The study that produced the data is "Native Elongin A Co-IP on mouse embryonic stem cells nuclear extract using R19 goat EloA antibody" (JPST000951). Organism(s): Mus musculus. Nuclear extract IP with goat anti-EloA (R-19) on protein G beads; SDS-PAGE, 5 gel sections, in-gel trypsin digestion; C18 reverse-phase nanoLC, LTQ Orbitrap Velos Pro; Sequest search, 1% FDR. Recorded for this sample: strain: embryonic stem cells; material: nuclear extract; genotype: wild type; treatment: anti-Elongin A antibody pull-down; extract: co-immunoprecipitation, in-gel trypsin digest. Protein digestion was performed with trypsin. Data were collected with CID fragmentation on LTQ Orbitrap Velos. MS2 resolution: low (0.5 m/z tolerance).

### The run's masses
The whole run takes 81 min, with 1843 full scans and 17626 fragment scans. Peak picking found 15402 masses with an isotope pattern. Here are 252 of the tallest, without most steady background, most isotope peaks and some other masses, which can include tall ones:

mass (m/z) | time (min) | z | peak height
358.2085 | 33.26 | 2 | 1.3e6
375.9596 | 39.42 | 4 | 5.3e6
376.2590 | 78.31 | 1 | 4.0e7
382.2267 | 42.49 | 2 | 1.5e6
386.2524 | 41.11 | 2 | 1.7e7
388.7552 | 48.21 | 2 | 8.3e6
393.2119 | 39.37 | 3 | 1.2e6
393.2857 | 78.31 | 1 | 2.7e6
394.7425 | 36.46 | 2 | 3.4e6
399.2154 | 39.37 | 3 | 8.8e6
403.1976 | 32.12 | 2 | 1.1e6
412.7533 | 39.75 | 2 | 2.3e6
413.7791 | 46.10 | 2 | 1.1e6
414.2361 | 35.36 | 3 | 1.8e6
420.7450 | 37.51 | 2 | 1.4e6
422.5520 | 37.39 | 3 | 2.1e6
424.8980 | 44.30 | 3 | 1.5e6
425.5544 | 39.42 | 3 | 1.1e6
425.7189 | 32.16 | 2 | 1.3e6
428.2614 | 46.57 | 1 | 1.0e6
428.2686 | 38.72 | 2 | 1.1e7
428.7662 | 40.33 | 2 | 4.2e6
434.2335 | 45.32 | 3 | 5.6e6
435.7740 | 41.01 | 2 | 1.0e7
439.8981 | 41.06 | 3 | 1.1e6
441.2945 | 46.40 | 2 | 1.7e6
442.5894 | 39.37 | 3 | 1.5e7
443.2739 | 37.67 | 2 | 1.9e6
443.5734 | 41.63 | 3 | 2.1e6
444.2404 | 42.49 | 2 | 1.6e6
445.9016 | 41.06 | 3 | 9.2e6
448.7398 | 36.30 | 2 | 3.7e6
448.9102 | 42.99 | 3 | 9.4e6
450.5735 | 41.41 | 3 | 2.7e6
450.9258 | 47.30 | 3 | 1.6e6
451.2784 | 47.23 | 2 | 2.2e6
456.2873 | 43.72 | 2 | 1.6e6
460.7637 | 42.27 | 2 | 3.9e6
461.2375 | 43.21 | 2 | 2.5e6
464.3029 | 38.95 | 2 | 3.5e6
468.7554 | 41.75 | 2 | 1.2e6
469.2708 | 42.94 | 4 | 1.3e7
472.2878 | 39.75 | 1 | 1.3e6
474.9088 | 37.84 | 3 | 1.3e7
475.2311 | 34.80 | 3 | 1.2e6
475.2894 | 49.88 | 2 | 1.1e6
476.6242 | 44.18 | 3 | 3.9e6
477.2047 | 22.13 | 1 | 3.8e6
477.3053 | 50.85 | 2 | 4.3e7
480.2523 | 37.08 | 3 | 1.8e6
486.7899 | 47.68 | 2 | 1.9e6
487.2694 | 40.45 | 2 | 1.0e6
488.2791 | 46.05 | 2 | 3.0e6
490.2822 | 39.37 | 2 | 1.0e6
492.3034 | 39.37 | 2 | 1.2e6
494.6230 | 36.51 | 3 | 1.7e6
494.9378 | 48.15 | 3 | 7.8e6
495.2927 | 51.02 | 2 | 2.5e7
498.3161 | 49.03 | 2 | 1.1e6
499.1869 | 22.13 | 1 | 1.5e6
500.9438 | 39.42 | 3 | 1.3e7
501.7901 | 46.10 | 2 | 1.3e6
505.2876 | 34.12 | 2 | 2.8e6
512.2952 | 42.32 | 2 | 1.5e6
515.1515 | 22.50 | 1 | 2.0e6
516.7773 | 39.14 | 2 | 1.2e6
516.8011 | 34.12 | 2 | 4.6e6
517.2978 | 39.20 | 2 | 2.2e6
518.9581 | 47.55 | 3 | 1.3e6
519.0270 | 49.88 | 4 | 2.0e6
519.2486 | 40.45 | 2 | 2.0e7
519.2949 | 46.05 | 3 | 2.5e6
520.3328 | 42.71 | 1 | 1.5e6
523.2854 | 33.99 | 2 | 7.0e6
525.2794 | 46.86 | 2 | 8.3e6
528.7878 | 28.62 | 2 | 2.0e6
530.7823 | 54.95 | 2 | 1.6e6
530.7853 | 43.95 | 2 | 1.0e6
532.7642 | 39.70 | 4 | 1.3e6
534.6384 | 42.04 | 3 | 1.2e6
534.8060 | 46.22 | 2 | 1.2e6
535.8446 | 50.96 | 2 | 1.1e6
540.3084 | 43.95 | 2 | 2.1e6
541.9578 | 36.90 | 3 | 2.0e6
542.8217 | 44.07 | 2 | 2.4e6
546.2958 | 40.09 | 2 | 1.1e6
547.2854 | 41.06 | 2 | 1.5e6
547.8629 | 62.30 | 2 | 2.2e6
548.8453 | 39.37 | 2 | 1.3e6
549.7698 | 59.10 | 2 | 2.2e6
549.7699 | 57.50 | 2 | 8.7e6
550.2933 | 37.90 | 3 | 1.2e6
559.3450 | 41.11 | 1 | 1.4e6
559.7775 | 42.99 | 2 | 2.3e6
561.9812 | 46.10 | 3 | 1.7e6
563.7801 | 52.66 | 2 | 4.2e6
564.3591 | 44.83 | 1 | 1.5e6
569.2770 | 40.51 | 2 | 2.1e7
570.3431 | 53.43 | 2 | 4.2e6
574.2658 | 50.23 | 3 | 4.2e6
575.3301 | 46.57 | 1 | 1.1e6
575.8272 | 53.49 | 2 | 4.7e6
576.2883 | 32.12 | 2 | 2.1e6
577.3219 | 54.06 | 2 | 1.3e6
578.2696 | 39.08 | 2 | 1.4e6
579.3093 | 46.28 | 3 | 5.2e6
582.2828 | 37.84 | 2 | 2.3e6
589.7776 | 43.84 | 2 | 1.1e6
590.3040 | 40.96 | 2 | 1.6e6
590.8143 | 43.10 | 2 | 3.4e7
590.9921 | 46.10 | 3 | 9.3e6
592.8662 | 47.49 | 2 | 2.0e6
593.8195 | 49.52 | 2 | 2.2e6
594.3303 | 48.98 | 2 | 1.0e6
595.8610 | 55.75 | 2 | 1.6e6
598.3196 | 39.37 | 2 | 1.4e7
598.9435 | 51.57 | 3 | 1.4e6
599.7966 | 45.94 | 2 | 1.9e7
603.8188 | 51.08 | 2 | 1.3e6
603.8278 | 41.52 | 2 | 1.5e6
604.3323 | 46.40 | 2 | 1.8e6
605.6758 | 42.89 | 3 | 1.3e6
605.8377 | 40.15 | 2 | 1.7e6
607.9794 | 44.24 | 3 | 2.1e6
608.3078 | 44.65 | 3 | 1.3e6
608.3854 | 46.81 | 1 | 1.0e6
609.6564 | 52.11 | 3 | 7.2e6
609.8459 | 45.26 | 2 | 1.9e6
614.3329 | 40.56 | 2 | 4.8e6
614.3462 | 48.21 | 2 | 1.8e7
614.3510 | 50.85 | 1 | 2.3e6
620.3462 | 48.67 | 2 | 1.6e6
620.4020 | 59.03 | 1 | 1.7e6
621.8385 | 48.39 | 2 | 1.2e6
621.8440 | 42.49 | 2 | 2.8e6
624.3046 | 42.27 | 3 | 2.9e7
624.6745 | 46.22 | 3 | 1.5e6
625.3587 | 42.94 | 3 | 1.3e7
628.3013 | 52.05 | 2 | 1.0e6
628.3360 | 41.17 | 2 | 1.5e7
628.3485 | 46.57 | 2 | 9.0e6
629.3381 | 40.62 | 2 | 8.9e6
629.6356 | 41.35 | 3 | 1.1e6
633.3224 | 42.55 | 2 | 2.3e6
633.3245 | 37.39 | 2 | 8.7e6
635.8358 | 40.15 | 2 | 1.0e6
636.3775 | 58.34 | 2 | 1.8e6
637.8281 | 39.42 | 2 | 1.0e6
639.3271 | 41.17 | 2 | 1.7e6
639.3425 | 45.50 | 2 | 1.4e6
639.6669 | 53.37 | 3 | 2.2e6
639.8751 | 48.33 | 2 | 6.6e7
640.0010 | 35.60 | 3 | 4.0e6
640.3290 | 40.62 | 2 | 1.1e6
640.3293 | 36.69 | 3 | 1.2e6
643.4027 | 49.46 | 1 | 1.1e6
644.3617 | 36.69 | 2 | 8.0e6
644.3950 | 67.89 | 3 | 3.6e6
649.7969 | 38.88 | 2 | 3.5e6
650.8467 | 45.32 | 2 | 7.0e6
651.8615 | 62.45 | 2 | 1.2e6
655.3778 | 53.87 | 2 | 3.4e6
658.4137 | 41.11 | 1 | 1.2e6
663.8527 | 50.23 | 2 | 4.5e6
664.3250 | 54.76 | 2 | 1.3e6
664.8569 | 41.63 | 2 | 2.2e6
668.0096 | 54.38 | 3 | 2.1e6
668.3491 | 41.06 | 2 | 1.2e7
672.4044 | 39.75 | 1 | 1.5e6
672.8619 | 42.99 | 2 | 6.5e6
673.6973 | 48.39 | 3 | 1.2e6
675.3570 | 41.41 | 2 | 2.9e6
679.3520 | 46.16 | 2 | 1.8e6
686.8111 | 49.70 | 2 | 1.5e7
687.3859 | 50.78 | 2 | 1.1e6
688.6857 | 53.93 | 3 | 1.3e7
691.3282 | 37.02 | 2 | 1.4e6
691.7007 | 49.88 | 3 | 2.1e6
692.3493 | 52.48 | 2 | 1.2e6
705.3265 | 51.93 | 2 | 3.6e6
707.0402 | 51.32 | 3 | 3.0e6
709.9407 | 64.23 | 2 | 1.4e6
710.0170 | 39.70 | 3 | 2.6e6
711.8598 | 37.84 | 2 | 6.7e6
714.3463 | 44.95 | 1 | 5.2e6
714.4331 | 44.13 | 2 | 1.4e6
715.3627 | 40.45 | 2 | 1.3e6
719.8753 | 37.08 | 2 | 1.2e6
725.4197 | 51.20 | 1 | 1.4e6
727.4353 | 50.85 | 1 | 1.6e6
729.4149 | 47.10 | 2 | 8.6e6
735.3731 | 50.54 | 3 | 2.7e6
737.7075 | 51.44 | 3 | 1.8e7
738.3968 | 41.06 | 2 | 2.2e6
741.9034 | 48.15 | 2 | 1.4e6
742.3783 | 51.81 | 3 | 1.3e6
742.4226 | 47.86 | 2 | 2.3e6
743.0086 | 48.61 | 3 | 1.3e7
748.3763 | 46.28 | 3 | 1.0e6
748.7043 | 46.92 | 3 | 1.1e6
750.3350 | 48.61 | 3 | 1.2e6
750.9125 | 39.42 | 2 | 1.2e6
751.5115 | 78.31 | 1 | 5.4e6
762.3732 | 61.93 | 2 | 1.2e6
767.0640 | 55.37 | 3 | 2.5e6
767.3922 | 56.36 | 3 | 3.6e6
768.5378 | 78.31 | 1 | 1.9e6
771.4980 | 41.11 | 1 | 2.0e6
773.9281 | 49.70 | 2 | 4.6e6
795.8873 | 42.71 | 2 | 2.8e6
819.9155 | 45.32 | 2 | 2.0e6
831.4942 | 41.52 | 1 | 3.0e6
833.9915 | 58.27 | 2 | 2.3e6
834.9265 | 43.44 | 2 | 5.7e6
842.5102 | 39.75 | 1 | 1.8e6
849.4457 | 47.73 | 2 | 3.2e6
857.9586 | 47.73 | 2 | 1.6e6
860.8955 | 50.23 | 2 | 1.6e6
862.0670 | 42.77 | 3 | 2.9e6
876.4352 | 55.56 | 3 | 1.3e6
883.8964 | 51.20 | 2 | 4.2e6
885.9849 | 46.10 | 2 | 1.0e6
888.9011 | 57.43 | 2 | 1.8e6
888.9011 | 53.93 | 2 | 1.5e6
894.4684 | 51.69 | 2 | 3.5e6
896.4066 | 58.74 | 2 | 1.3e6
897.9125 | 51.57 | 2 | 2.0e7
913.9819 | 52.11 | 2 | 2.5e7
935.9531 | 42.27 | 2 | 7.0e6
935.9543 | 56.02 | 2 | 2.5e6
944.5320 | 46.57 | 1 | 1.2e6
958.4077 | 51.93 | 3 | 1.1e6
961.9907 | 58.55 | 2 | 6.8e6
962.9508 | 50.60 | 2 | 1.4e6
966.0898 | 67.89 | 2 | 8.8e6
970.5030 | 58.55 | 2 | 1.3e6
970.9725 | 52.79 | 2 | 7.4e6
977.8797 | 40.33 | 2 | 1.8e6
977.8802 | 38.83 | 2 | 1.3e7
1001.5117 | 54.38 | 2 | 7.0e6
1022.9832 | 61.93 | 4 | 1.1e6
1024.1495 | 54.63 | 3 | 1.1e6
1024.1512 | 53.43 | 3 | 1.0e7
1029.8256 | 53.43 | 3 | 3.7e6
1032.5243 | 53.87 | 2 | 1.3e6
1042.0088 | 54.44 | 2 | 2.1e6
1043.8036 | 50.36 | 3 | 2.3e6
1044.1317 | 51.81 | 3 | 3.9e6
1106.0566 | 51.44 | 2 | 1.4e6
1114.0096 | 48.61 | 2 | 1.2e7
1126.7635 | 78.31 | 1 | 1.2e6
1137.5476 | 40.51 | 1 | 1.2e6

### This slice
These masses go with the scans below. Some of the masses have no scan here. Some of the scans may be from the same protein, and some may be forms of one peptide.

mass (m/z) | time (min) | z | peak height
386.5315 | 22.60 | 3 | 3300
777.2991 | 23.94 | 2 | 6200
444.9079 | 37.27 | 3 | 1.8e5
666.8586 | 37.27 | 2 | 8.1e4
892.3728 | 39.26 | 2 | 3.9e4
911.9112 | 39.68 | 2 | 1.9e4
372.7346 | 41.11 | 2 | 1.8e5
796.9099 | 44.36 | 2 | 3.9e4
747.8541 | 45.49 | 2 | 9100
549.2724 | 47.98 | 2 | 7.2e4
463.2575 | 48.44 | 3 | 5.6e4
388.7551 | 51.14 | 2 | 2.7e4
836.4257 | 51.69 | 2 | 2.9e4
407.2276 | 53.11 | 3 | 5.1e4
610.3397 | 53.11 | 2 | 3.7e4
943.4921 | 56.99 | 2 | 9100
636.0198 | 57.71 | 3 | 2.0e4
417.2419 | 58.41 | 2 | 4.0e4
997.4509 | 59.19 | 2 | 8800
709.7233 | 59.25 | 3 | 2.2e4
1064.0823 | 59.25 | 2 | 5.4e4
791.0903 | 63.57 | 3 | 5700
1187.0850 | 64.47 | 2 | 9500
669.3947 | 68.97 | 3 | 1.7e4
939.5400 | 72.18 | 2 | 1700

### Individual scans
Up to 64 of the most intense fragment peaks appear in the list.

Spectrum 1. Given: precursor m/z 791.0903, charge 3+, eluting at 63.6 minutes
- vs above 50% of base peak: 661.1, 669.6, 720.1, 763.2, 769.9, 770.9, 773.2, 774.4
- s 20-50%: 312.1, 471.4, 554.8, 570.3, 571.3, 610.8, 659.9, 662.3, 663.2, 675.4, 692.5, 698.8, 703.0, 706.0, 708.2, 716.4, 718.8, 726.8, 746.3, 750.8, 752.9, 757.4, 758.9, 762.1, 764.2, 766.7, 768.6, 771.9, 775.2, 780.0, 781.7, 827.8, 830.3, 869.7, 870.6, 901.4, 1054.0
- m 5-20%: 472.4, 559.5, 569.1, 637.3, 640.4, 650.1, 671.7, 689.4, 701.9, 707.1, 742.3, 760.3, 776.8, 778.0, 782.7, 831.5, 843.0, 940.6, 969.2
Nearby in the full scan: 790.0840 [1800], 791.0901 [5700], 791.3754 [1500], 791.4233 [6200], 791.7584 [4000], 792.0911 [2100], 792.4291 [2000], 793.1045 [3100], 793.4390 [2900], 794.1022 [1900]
ID: VDGDALM[+15.9949]KDVEEIATVVVAKPR
P(correct): 99%
Protein: Protein LLP homolog (Llph, Q9D945)
Peak identities: 669.6 is y6, 720.1 is y20+++, 659.9 is b12++, 869.7 is y8, 570.3 is y5, 768.6 is y7, 827.8 is y15++, 870.6 is y8 isotope, 716.4 is b13++, 471.4 is y4, 901.4 is y16++ or b17++, 706.0 is y13++, 940.6 is y9, 843.0 is b16-H2O++

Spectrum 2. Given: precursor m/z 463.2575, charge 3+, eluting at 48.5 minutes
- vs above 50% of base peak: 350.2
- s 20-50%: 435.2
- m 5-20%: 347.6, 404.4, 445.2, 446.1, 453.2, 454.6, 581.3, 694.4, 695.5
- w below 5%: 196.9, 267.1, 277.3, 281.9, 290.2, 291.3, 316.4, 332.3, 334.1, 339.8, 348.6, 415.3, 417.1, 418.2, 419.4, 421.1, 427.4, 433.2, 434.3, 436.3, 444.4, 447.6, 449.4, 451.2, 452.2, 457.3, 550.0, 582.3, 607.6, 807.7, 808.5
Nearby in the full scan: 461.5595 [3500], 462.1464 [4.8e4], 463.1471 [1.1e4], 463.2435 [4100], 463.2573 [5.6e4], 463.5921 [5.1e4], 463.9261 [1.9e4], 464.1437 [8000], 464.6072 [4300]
ID: VPEPISALPPDPR
P(correct): 85%
Protein: Rho GTPase-activating protein 23 (Arhgap23, Q69ZH9)
Peak identities: 694.4 is y6 or b7, 581.3 is y5, 453.2 is b9++, 404.4 is b8++, 291.3 is y5++, 550.0 is b11-H2O++, 807.7 is b8, 582.3 is y5 isotope, 808.5 is b8 isotope

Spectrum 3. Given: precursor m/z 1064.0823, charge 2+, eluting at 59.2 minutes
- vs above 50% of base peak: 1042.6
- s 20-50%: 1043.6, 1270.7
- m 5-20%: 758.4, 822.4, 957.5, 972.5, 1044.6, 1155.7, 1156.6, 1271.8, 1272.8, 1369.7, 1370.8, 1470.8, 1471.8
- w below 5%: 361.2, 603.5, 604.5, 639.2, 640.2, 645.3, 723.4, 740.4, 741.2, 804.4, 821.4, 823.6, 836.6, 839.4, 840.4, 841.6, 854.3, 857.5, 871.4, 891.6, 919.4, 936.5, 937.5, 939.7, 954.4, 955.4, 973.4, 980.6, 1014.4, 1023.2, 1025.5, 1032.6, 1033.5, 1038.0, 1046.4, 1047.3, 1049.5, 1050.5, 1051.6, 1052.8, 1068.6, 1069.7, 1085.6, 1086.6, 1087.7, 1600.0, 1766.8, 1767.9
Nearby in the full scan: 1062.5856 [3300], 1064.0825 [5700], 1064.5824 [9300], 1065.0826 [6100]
ID: TILSNQTVDIPENVEITLK
P(correct): 90%
Protein: Large ribosomal subunit protein uL6 (Rpl9, P51410)
Peak identities: 1042.6 is y9, 1043.6 is y9 isotope, 1270.7 is y11, 1271.8 is y11 isotope, 1155.7 is y10, 1369.7 is y12, 1156.6 is y10 isotope, 1470.8 is y13, 972.5 is b9, 1471.8 is y13 isotope, 758.4 is b7, 1370.8 is y12 isotope, 839.4 is b8-H2O, 1085.6 is b10, 955.4 is b9-NH3, 740.4 is b7-H2O, 973.4 is b9 isotope, 954.4 is b9-H2O, 603.5 is y5, 857.5 is b8, 640.2 is b6-NH3, 1766.8 is b16, 1068.6 is b10-NH3, 361.2 is y3

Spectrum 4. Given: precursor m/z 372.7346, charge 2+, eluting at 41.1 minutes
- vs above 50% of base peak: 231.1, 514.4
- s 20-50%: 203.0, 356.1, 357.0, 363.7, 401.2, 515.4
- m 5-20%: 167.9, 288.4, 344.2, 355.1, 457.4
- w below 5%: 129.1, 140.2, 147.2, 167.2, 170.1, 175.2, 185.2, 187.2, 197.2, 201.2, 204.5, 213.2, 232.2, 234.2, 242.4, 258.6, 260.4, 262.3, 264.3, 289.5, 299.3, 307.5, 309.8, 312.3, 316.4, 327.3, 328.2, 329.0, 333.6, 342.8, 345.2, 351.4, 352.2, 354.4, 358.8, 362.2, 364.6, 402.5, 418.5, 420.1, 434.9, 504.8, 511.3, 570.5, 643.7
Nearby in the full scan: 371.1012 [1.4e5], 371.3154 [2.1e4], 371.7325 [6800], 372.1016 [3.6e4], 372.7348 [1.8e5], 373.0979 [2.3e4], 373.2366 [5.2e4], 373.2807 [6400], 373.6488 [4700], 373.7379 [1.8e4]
ID: KTNGLLV
P(correct): 70%
Protein: Large ribosomal subunit protein uL13 (Rpl13a, P19253), if the peptide is right
Peak identities: 514.4 is b5, 231.1 is y2, 401.2 is y4 or b4, 363.7 is precursor-H2O++, 344.2 is b3 or y3

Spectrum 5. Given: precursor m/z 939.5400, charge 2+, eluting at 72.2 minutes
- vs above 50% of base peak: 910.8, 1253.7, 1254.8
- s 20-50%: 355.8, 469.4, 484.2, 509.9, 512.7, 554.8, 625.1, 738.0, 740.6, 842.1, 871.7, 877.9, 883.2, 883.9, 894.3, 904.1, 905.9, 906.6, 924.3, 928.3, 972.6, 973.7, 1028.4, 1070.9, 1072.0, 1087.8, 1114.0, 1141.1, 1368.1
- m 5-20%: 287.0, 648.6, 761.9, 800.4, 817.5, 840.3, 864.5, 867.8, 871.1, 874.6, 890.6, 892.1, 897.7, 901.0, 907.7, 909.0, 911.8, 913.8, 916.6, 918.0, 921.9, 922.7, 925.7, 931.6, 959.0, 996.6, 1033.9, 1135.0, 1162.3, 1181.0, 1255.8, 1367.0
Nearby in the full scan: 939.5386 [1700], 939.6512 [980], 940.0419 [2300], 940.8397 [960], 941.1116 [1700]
ID: no peptide assigned

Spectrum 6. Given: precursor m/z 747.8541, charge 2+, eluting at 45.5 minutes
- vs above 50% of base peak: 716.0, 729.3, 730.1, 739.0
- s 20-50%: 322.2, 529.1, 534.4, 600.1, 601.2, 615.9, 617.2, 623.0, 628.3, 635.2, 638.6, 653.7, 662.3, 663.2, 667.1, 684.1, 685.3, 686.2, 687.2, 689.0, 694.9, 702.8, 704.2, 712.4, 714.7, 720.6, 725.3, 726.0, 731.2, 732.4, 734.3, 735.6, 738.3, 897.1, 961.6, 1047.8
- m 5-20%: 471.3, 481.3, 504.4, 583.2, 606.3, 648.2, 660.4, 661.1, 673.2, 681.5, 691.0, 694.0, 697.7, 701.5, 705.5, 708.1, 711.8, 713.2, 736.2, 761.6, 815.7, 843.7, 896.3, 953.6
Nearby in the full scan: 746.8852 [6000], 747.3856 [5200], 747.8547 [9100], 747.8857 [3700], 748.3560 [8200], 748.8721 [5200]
ID: no peptide assigned

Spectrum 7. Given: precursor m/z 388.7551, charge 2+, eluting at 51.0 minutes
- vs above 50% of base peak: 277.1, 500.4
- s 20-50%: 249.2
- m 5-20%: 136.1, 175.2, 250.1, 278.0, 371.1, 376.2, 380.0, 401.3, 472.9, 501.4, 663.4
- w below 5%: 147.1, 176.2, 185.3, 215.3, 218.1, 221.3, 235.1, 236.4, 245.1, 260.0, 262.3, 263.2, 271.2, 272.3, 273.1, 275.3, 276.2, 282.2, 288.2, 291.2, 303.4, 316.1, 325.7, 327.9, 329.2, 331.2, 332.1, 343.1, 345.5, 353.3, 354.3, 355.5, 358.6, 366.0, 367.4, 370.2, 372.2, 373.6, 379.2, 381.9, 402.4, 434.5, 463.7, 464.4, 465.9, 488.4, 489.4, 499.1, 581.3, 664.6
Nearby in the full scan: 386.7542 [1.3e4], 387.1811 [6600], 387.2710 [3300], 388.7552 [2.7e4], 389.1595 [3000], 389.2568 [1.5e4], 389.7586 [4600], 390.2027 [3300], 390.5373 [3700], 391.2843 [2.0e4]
ID: FKLGLAK
P(correct): 30%
Protein: Small ribosomal subunit protein uS4 (Rps9, Q6ZWN5), if the peptide is right
Peak identities: 371.1 is b3-H2O or y4-NH3, 218.1 is y2, 276.2 is b2, 147.1 is y1

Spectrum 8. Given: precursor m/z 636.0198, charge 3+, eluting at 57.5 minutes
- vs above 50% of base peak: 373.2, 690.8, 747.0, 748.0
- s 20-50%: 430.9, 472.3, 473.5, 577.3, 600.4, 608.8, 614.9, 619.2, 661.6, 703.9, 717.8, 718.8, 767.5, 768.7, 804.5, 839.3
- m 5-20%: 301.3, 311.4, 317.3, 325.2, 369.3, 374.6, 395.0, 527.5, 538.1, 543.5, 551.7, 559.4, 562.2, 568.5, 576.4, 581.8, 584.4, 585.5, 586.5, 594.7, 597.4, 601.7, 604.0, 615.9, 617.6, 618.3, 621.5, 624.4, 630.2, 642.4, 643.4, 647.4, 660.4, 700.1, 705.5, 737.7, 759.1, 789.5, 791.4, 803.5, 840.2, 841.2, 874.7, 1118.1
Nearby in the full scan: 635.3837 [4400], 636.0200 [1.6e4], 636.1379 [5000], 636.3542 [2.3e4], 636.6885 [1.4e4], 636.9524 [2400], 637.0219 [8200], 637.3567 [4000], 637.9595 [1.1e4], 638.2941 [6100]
ID: ASAALLDKLYAM[+15.9949]GLVPTR
P(correct): 99%
Protein: U3 small nucleolar ribonucleoprotein protein IMP3 (Imp3, Q921Y2)
Peak identities: 747.0 is y13++, 690.8 is y12++, 373.2 is y3, 472.3 is y4, 839.3 is y15++, 661.6 is b13++, 767.5 is b15++, 717.8 is b14++, 301.3 is b4, 527.5 is b6, 585.5 is y5, 803.5 is y14++, 630.2 is precursor-H2O+++, 559.4 is b11++, 874.7 is y16++, 642.4 is b7 or y6, 789.5 is y7

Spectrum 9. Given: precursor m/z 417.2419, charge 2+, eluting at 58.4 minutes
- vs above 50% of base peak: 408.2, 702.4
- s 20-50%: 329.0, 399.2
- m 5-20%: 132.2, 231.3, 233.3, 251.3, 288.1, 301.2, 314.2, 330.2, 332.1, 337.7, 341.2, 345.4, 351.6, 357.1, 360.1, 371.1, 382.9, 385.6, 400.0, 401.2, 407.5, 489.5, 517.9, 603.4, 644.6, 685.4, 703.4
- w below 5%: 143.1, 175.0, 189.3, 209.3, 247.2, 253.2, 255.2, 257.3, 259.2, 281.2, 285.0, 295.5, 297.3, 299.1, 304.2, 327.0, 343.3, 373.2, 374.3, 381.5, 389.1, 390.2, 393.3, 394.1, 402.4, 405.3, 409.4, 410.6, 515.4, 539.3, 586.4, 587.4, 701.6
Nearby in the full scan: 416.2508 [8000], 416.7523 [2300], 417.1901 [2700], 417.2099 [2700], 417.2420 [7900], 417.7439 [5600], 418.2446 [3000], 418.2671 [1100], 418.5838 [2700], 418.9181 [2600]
ID: VFLENVI
P(correct): 95%
Protein: Histone H4 (H4c1, P62806)
Peak identities: 702.4 is b6, 408.2 is precursor-H2O++, 132.2 is y1, 332.1 is a3, 603.4 is b5, 685.4 is b6-NH3, 231.3 is y2, 703.4 is b6 isotope, 489.5 is b4, 345.4 is y3, 360.1 is b3, 587.4 is y5, 247.2 is b2, 586.4 is b5-NH3

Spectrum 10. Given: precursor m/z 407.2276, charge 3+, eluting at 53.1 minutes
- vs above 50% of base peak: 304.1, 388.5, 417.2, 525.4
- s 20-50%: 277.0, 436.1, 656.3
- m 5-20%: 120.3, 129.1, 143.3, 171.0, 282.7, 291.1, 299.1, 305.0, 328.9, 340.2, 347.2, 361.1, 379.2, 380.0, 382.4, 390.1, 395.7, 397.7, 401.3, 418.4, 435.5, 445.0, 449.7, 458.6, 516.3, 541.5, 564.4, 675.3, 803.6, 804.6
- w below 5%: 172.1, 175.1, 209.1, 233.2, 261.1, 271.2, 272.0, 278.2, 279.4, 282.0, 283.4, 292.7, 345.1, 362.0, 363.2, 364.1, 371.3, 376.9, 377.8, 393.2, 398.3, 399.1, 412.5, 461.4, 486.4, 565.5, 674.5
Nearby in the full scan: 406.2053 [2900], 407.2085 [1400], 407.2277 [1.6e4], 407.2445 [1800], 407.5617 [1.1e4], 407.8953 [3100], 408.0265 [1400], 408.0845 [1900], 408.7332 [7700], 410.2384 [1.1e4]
ID: GLKIEDFLER
P(correct): 99%
Protein: Small ribosomal subunit protein uS4 (Rps9, Q6ZWN5)
Peak identities: 388.5 is y9+++, 525.4 is y8++, 417.2 is y3, 304.1 is y2, 656.3 is b6, 282.7 is y4++, 458.6 is b8++, 328.9 is b6++, 449.7 is b8-H2O++, 803.6 is b7, 516.3 is y8-H2O++, 340.2 is y5++, 564.4 is y4, 171.0 is b2, 299.1 is b3, 565.5 is y4 isotope, 461.4 is y7++, 175.1 is y1

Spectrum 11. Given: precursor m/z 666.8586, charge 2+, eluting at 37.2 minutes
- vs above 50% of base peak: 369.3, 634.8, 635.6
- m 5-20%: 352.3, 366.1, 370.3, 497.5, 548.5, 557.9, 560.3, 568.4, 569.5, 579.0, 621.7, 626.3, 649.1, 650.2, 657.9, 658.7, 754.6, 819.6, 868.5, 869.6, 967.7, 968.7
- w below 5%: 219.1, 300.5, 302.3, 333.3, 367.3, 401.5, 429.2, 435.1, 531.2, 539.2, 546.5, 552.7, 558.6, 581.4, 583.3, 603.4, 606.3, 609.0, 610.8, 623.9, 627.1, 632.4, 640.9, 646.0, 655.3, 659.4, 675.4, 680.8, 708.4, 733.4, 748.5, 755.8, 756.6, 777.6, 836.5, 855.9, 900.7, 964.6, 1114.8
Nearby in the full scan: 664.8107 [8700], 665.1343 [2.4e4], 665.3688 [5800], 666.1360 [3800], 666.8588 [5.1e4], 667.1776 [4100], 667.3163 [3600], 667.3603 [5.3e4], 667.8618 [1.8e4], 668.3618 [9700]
ID: M[+15.9949]AFVNSVAKPPR
P(correct): 99%
Protein: Elongin-A (Eloa, Q8CB77)
Peak identities: 369.3 is y3, 868.5 is y8, 568.4 is y5, 370.3 is y3 isotope, 557.9 is y10++, 819.6 is b8-NH3, 657.9 is precursor-H2O++, 869.6 is y8 isotope, 497.5 is y4, 967.7 is y9, 366.1 is b3, 352.3 is y3-NH3, 968.7 is y9 isotope, 754.6 is y7, 569.5 is y5 isotope, 964.6 is b9, 748.5 is b7-NH3, 1114.8 is y10, 219.1 is b2, 836.5 is b8

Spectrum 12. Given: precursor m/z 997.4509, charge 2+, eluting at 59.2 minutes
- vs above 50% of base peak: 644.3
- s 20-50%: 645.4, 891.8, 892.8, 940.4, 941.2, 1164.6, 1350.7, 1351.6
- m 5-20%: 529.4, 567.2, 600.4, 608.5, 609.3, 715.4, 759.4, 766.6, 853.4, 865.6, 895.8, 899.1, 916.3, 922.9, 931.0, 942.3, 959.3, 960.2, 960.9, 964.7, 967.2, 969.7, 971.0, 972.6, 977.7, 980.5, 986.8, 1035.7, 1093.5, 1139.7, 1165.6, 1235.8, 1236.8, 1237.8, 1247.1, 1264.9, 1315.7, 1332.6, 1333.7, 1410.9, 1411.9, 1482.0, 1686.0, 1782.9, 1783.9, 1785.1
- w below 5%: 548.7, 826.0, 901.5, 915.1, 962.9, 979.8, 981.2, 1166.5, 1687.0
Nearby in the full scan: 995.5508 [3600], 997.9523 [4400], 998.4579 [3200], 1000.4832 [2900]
ID: NPPGFAFVEFEDPRDAAD
P(correct): 99%
Protein: Serine/arginine-rich splicing factor 3 (Srsf3, P84104)
Peak identities: 644.3 is y6, 1350.7 is b12, 1351.6 is b12 isotope, 940.4 is y17++, 645.4 is y6 isotope, 1164.6 is y10, 1782.9 is y16, 1783.9 is y16 isotope, 1035.7 is y9, 1686.0 is y15, 1165.6 is y10 isotope, 931.0 is b17++, 1410.9 is y12, 1332.6 is b12-H2O, 1235.8 is b11, 567.2 is b6-NH3, 1411.9 is y12 isotope, 759.4 is y7, 529.4 is y5-H2O, 1687.0 is y15 isotope

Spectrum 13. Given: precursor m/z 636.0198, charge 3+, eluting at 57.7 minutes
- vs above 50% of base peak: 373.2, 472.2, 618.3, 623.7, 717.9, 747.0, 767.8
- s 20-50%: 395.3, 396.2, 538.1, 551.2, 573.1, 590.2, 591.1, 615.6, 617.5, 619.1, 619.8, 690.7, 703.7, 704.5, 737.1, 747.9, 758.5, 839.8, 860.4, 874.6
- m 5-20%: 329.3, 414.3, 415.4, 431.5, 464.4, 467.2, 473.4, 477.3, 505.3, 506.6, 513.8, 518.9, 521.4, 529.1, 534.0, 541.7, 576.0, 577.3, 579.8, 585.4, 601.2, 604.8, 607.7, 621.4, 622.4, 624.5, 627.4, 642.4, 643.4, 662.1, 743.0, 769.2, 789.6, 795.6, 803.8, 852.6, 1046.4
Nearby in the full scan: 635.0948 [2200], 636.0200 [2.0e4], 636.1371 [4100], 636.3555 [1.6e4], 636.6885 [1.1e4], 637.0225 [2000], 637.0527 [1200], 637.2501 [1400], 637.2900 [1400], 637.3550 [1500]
The same precursor as scan 8 and at about the same time. The peaks in common include that scan's b14++, b15++, y3, y4, y5, y12++, y13++ and y16++.
ID: ASAALLDKLYAM[+15.9949]GLVPTR
P(correct): 99%
Protein: U3 small nucleolar ribonucleoprotein protein IMP3 (Imp3, Q921Y2)
Peak identities: 373.2 is y3, 747.0 is y13++, 767.8 is b15++, 717.9 is b14++, 472.2 is y4, 690.7 is y12++, 395.3 is y7++, 860.4 is y8, 874.6 is y16++, 473.4 is y4 isotope, 642.4 is y6 or b7, 585.4 is y5, 414.3 is b5, 1046.4 is b10

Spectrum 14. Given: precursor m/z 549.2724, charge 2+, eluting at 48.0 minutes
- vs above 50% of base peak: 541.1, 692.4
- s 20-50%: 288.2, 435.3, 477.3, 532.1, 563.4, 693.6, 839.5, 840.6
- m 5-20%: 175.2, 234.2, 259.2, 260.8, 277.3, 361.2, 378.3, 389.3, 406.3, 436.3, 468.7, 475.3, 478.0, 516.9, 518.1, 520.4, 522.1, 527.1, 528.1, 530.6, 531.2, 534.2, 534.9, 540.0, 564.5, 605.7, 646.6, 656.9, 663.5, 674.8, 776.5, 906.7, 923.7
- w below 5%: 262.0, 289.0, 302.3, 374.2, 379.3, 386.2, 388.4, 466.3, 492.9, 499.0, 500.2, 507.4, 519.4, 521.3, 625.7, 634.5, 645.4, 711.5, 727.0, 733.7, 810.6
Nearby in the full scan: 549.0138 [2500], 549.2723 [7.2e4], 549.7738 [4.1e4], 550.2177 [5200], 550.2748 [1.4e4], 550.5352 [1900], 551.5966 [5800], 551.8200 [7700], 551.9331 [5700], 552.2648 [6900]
ID: SGNFEQFLR
P(correct): 99%
Protein: Ribosomal protein eL22-like 1 (Rpl22l1, Q9D7S7)
Peak identities: 541.1 is precursor-NH3++, 692.4 is y5, 563.4 is y4, 435.3 is y3, 839.5 is y6, 477.3 is y7++, 288.2 is y2, 693.6 is y5 isotope, 840.6 is y6 isotope, 259.2 is b3, 406.3 is b4, 436.3 is y3 isotope, 564.5 is y4 isotope, 175.2 is y1, 645.4 is b6-H2O

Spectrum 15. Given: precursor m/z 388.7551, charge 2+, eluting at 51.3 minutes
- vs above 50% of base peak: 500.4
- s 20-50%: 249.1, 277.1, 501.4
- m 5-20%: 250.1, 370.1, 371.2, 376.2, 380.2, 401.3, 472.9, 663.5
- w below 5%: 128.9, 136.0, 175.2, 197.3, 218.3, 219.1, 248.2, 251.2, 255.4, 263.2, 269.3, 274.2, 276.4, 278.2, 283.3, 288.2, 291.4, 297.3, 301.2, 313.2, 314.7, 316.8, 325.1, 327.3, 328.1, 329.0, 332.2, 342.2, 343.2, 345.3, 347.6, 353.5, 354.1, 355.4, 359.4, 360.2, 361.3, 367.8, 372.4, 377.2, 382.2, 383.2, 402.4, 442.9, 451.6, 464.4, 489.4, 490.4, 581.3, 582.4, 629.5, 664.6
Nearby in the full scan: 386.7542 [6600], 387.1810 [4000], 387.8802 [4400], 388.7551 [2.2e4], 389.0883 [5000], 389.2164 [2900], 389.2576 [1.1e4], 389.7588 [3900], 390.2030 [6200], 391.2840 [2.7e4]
ID: unknown

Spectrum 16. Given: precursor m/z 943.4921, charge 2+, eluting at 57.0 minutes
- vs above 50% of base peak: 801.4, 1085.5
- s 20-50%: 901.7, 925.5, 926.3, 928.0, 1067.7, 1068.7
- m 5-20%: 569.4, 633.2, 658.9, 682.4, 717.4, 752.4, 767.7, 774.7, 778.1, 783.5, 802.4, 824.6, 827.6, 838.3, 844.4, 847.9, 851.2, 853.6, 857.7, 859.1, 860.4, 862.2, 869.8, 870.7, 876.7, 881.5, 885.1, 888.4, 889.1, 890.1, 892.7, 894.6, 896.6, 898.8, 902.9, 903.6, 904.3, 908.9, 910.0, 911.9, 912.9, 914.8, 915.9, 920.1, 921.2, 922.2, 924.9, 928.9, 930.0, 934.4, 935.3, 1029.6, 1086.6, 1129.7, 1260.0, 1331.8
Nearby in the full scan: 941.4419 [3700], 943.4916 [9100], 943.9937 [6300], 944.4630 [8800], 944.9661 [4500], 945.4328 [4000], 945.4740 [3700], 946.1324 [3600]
Relative to scan 3, this peptide measures about 241.18 Da lighter. Recurring here: scan 3's b8 and b10. Shifted by that mass: scan 3's y9 to 801.4 (y7 here), y11 to 1029.6 (y9 here).
ID: TILSNQTVDIPENVEIT
P(correct): 60%
Protein: Large ribosomal subunit protein uL6 (Rpl9, P51410), if the peptide is right
Peak identities: 801.4 is y7, 1085.5 is b10, 1067.7 is b10-H2O, 1068.7 is b10-H2O isotope, 802.4 is y7 isotope, 934.4 is precursor-H2O++, 857.7 is b8, 1086.6 is b10 isotope, 1029.6 is y9

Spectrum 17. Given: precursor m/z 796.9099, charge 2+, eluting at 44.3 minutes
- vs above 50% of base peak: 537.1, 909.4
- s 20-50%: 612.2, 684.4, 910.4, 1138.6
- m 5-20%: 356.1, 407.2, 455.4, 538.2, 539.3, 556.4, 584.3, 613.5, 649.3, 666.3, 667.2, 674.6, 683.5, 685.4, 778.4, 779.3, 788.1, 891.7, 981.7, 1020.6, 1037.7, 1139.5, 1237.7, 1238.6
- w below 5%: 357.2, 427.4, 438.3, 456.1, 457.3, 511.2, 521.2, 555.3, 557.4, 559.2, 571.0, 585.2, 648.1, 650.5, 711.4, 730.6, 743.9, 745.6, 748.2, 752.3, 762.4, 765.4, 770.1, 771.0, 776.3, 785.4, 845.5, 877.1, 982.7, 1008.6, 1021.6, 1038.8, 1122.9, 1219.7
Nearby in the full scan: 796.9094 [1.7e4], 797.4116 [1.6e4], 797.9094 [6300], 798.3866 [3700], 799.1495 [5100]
ID: NLQVTQPTVGM[+15.9949]NFK
P(correct): 99%
Protein: Small ribosomal subunit protein eS17 (Rps17, P63276)
Peak identities: 909.4 is y8, 537.1 is y4-H2O, 910.4 is y8 isotope, 1138.6 is y10, 684.4 is b6, 612.2 is y5, 683.5 is y12++, 455.4 is b4, 666.3 is b6-H2O, 788.1 is precursor-H2O++, 356.1 is b3, 1139.5 is y10 isotope, 1037.7 is y9, 538.2 is y4-H2O isotope, 981.7 is b9, 556.4 is b5, 1237.7 is y11, 685.4 is b6 isotope, 711.4 is y6, 438.3 is b4-NH3, 427.4 is a4, 557.4 is b5 isotope, 1219.7 is y11-H2O, 357.2 is b3 isotope, 555.3 is y4, 982.7 is b9 isotope

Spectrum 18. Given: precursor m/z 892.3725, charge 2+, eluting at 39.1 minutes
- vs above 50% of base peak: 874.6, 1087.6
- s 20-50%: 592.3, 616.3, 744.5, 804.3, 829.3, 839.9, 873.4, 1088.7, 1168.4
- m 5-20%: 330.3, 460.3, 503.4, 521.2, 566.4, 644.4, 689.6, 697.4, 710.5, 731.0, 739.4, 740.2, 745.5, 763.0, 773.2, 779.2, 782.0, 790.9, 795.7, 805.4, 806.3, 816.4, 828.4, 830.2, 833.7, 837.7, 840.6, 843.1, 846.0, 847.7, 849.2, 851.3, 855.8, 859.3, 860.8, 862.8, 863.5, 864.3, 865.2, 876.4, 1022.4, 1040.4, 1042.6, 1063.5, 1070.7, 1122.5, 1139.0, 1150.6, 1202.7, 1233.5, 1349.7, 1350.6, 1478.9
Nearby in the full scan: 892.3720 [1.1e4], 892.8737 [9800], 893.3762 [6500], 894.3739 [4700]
ID: M[+15.9949]VQQLQEDVDM[+15.9949]EEAS
P(correct): 99%
Protein: Probable ribosome biogenesis protein RLP24 (Rsl24d1, Q99L28)
Peak identities: 1087.6 is b9, 744.5 is b6, 616.3 is b5, 873.4 is b7, 1088.7 is b9 isotope, 1168.4 is y10, 697.4 is y6, 1040.4 is y9, 1349.7 is b11, 745.5 is b6 isotope, 503.4 is b4, 1478.9 is b12, 1202.7 is b10, 1022.4 is y9-H2O

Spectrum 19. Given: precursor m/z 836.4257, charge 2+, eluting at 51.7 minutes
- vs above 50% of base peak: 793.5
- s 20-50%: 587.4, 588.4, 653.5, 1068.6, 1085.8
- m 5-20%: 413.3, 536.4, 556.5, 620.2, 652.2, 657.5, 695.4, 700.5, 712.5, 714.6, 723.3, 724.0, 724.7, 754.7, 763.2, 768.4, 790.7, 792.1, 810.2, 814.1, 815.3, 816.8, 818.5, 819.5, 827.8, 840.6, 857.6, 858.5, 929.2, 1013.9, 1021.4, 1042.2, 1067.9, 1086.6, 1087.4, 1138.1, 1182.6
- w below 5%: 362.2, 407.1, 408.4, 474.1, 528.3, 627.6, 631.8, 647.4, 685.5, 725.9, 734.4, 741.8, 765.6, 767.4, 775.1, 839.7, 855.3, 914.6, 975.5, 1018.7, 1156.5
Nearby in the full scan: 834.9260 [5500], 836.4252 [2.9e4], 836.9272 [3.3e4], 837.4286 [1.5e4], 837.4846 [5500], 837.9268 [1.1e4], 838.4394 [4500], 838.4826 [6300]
Relative to scan 3, the neutral mass is about 455.31 Da lighter. Recurring here: that scan's b8 and b10. Moved by the same mass: scan 3's y9 to 587.4 (y5 here), y10 to 700.5 (y6 here), y12 to 914.6 (y8 here).
ID: TILSNQTVDIPENVE
P(correct): 90%
Protein: Large ribosomal subunit protein uL6 (Rpl9, P51410)
Peak identities: 587.4 is y5, 1085.8 is b10, 1086.6 is b10 isotope, 827.8 is precursor-H2O++, 857.6 is b8, 858.5 is b8 isotope, 700.5 is y6, 840.6 is b8-NH3, 657.5 is b6, 914.6 is y8

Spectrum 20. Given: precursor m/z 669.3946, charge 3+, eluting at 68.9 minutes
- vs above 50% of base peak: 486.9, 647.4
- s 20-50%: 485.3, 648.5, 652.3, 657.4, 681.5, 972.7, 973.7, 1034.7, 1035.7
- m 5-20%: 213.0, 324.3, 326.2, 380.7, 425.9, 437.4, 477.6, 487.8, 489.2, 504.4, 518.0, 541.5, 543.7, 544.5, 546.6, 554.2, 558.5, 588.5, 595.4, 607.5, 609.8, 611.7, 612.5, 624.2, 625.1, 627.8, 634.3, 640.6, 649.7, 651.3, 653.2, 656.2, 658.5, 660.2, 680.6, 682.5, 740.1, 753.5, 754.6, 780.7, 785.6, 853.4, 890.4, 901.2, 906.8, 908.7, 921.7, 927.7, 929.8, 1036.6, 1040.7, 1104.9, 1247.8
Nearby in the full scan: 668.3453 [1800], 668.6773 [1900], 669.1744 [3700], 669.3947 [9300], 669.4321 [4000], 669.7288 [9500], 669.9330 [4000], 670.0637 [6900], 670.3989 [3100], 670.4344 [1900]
ID: KVPTDVLPALPDIPLPAIH
P(correct): 99%
Protein: Elongin-A (Eloa, Q8CB77)
Peak identities: 647.4 is y6, 486.9 is y9++, 1034.7 is b10, 648.5 is y6 isotope, 1035.7 is b10 isotope, 972.7 is y9, 518.0 is b10++, 753.5 is b7, 627.8 is y12++, 921.7 is b9, 543.7 is y10++, 624.2 is b12++, 754.6 is b7 isotope, 324.3 is y6++, 680.6 is b13++, 541.5 is b5, 425.9 is b8++, 437.4 is y4, 785.6 is b15++

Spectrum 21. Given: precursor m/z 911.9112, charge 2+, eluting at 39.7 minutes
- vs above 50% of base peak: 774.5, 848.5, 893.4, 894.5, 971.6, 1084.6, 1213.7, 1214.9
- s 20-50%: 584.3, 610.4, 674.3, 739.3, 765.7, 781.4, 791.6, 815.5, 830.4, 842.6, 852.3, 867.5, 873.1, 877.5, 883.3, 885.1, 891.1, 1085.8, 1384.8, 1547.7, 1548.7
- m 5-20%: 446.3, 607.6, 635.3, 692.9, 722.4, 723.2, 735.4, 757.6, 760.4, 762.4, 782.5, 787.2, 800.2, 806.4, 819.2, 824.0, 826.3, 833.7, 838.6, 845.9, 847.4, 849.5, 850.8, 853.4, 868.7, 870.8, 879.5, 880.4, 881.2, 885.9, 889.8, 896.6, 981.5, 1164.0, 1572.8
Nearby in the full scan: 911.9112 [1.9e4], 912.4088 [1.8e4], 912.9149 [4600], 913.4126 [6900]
ID: DALQREEELEGNYQE
P(correct): 99%
Protein: Elongin-A (Eloa, Q8CB77)
Peak identities: 1084.6 is b9, 1213.7 is b10, 774.5 is b13++, 971.6 is b8, 739.3 is y6, 1547.7 is b13, 842.6 is b7, 852.3 is y7, 1384.8 is b12, 1085.8 is b9 isotope, 610.4 is y5, 584.3 is b5, 1548.7 is b13 isotope, 853.4 is y7 isotope, 607.6 is b10++, 819.2 is y13++, 981.5 is y8, 722.4 is y6-NH3, 762.4 is y12++

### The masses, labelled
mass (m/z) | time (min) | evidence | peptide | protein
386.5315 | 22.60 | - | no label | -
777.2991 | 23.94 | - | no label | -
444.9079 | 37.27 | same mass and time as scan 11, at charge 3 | M[+15.9949]AFVNSVAKPPR | Eloa
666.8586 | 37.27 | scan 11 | M[+15.9949]AFVNSVAKPPR | Eloa
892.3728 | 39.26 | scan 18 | M[+15.9949]VQQLQEDVDM[+15.9949]EEAS | Rsl24d1
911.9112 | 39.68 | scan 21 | DALQREEELEGNYQE | Eloa
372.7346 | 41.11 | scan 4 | KTNGLLV (uncertain) | Rpl13a, if the peptide is right
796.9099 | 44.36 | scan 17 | NLQVTQPTVGM[+15.9949]NFK | Rps17
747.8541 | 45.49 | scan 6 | no label | -
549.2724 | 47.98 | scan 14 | SGNFEQFLR | Rpl22l1
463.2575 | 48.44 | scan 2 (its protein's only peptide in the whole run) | VPEPISALPPDPR | Arhgap23 (rests on one peptide)
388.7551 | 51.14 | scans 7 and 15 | FKLGLAK (only a guess) | Rps9, if the peptide is right
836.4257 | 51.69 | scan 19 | TILSNQTVDIPENVE | Rpl9
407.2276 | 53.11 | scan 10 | GLKIEDFLER | Rps9
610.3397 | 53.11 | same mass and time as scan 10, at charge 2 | GLKIEDFLER | Rps9
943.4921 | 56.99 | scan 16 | TILSNQTVDIPENVEIT (uncertain) | Rpl9, if the peptide is right
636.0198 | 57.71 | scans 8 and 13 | ASAALLDKLYAM[+15.9949]GLVPTR | Imp3
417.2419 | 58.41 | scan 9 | VFLENVI | H4c1
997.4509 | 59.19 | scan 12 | NPPGFAFVEFEDPRDAAD | Srsf3
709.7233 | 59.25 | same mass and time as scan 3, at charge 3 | TILSNQTVDIPENVEITLK | Rpl9
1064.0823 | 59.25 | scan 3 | TILSNQTVDIPENVEITLK | Rpl9
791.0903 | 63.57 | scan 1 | VDGDALM[+15.9949]KDVEEIATVVVAKPR | Llph
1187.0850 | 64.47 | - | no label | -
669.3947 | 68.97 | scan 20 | KVPTDVLPALPDIPLPAIH | Eloa
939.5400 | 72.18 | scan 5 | no label | -

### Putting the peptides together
- Scans 3 and 19: 2 peptides of Large ribosomal subunit protein uL6 (Rpl9, P51410). These scans cover residues 3-21 of its 192 residues. Scan 16 may belong here too.
- Scans 11, 20 and 21: 3 peptides of Elongin-A (Eloa, Q8CB77). These scans cover residues 100-114, 473-491 and 662-673 of its 773 residues.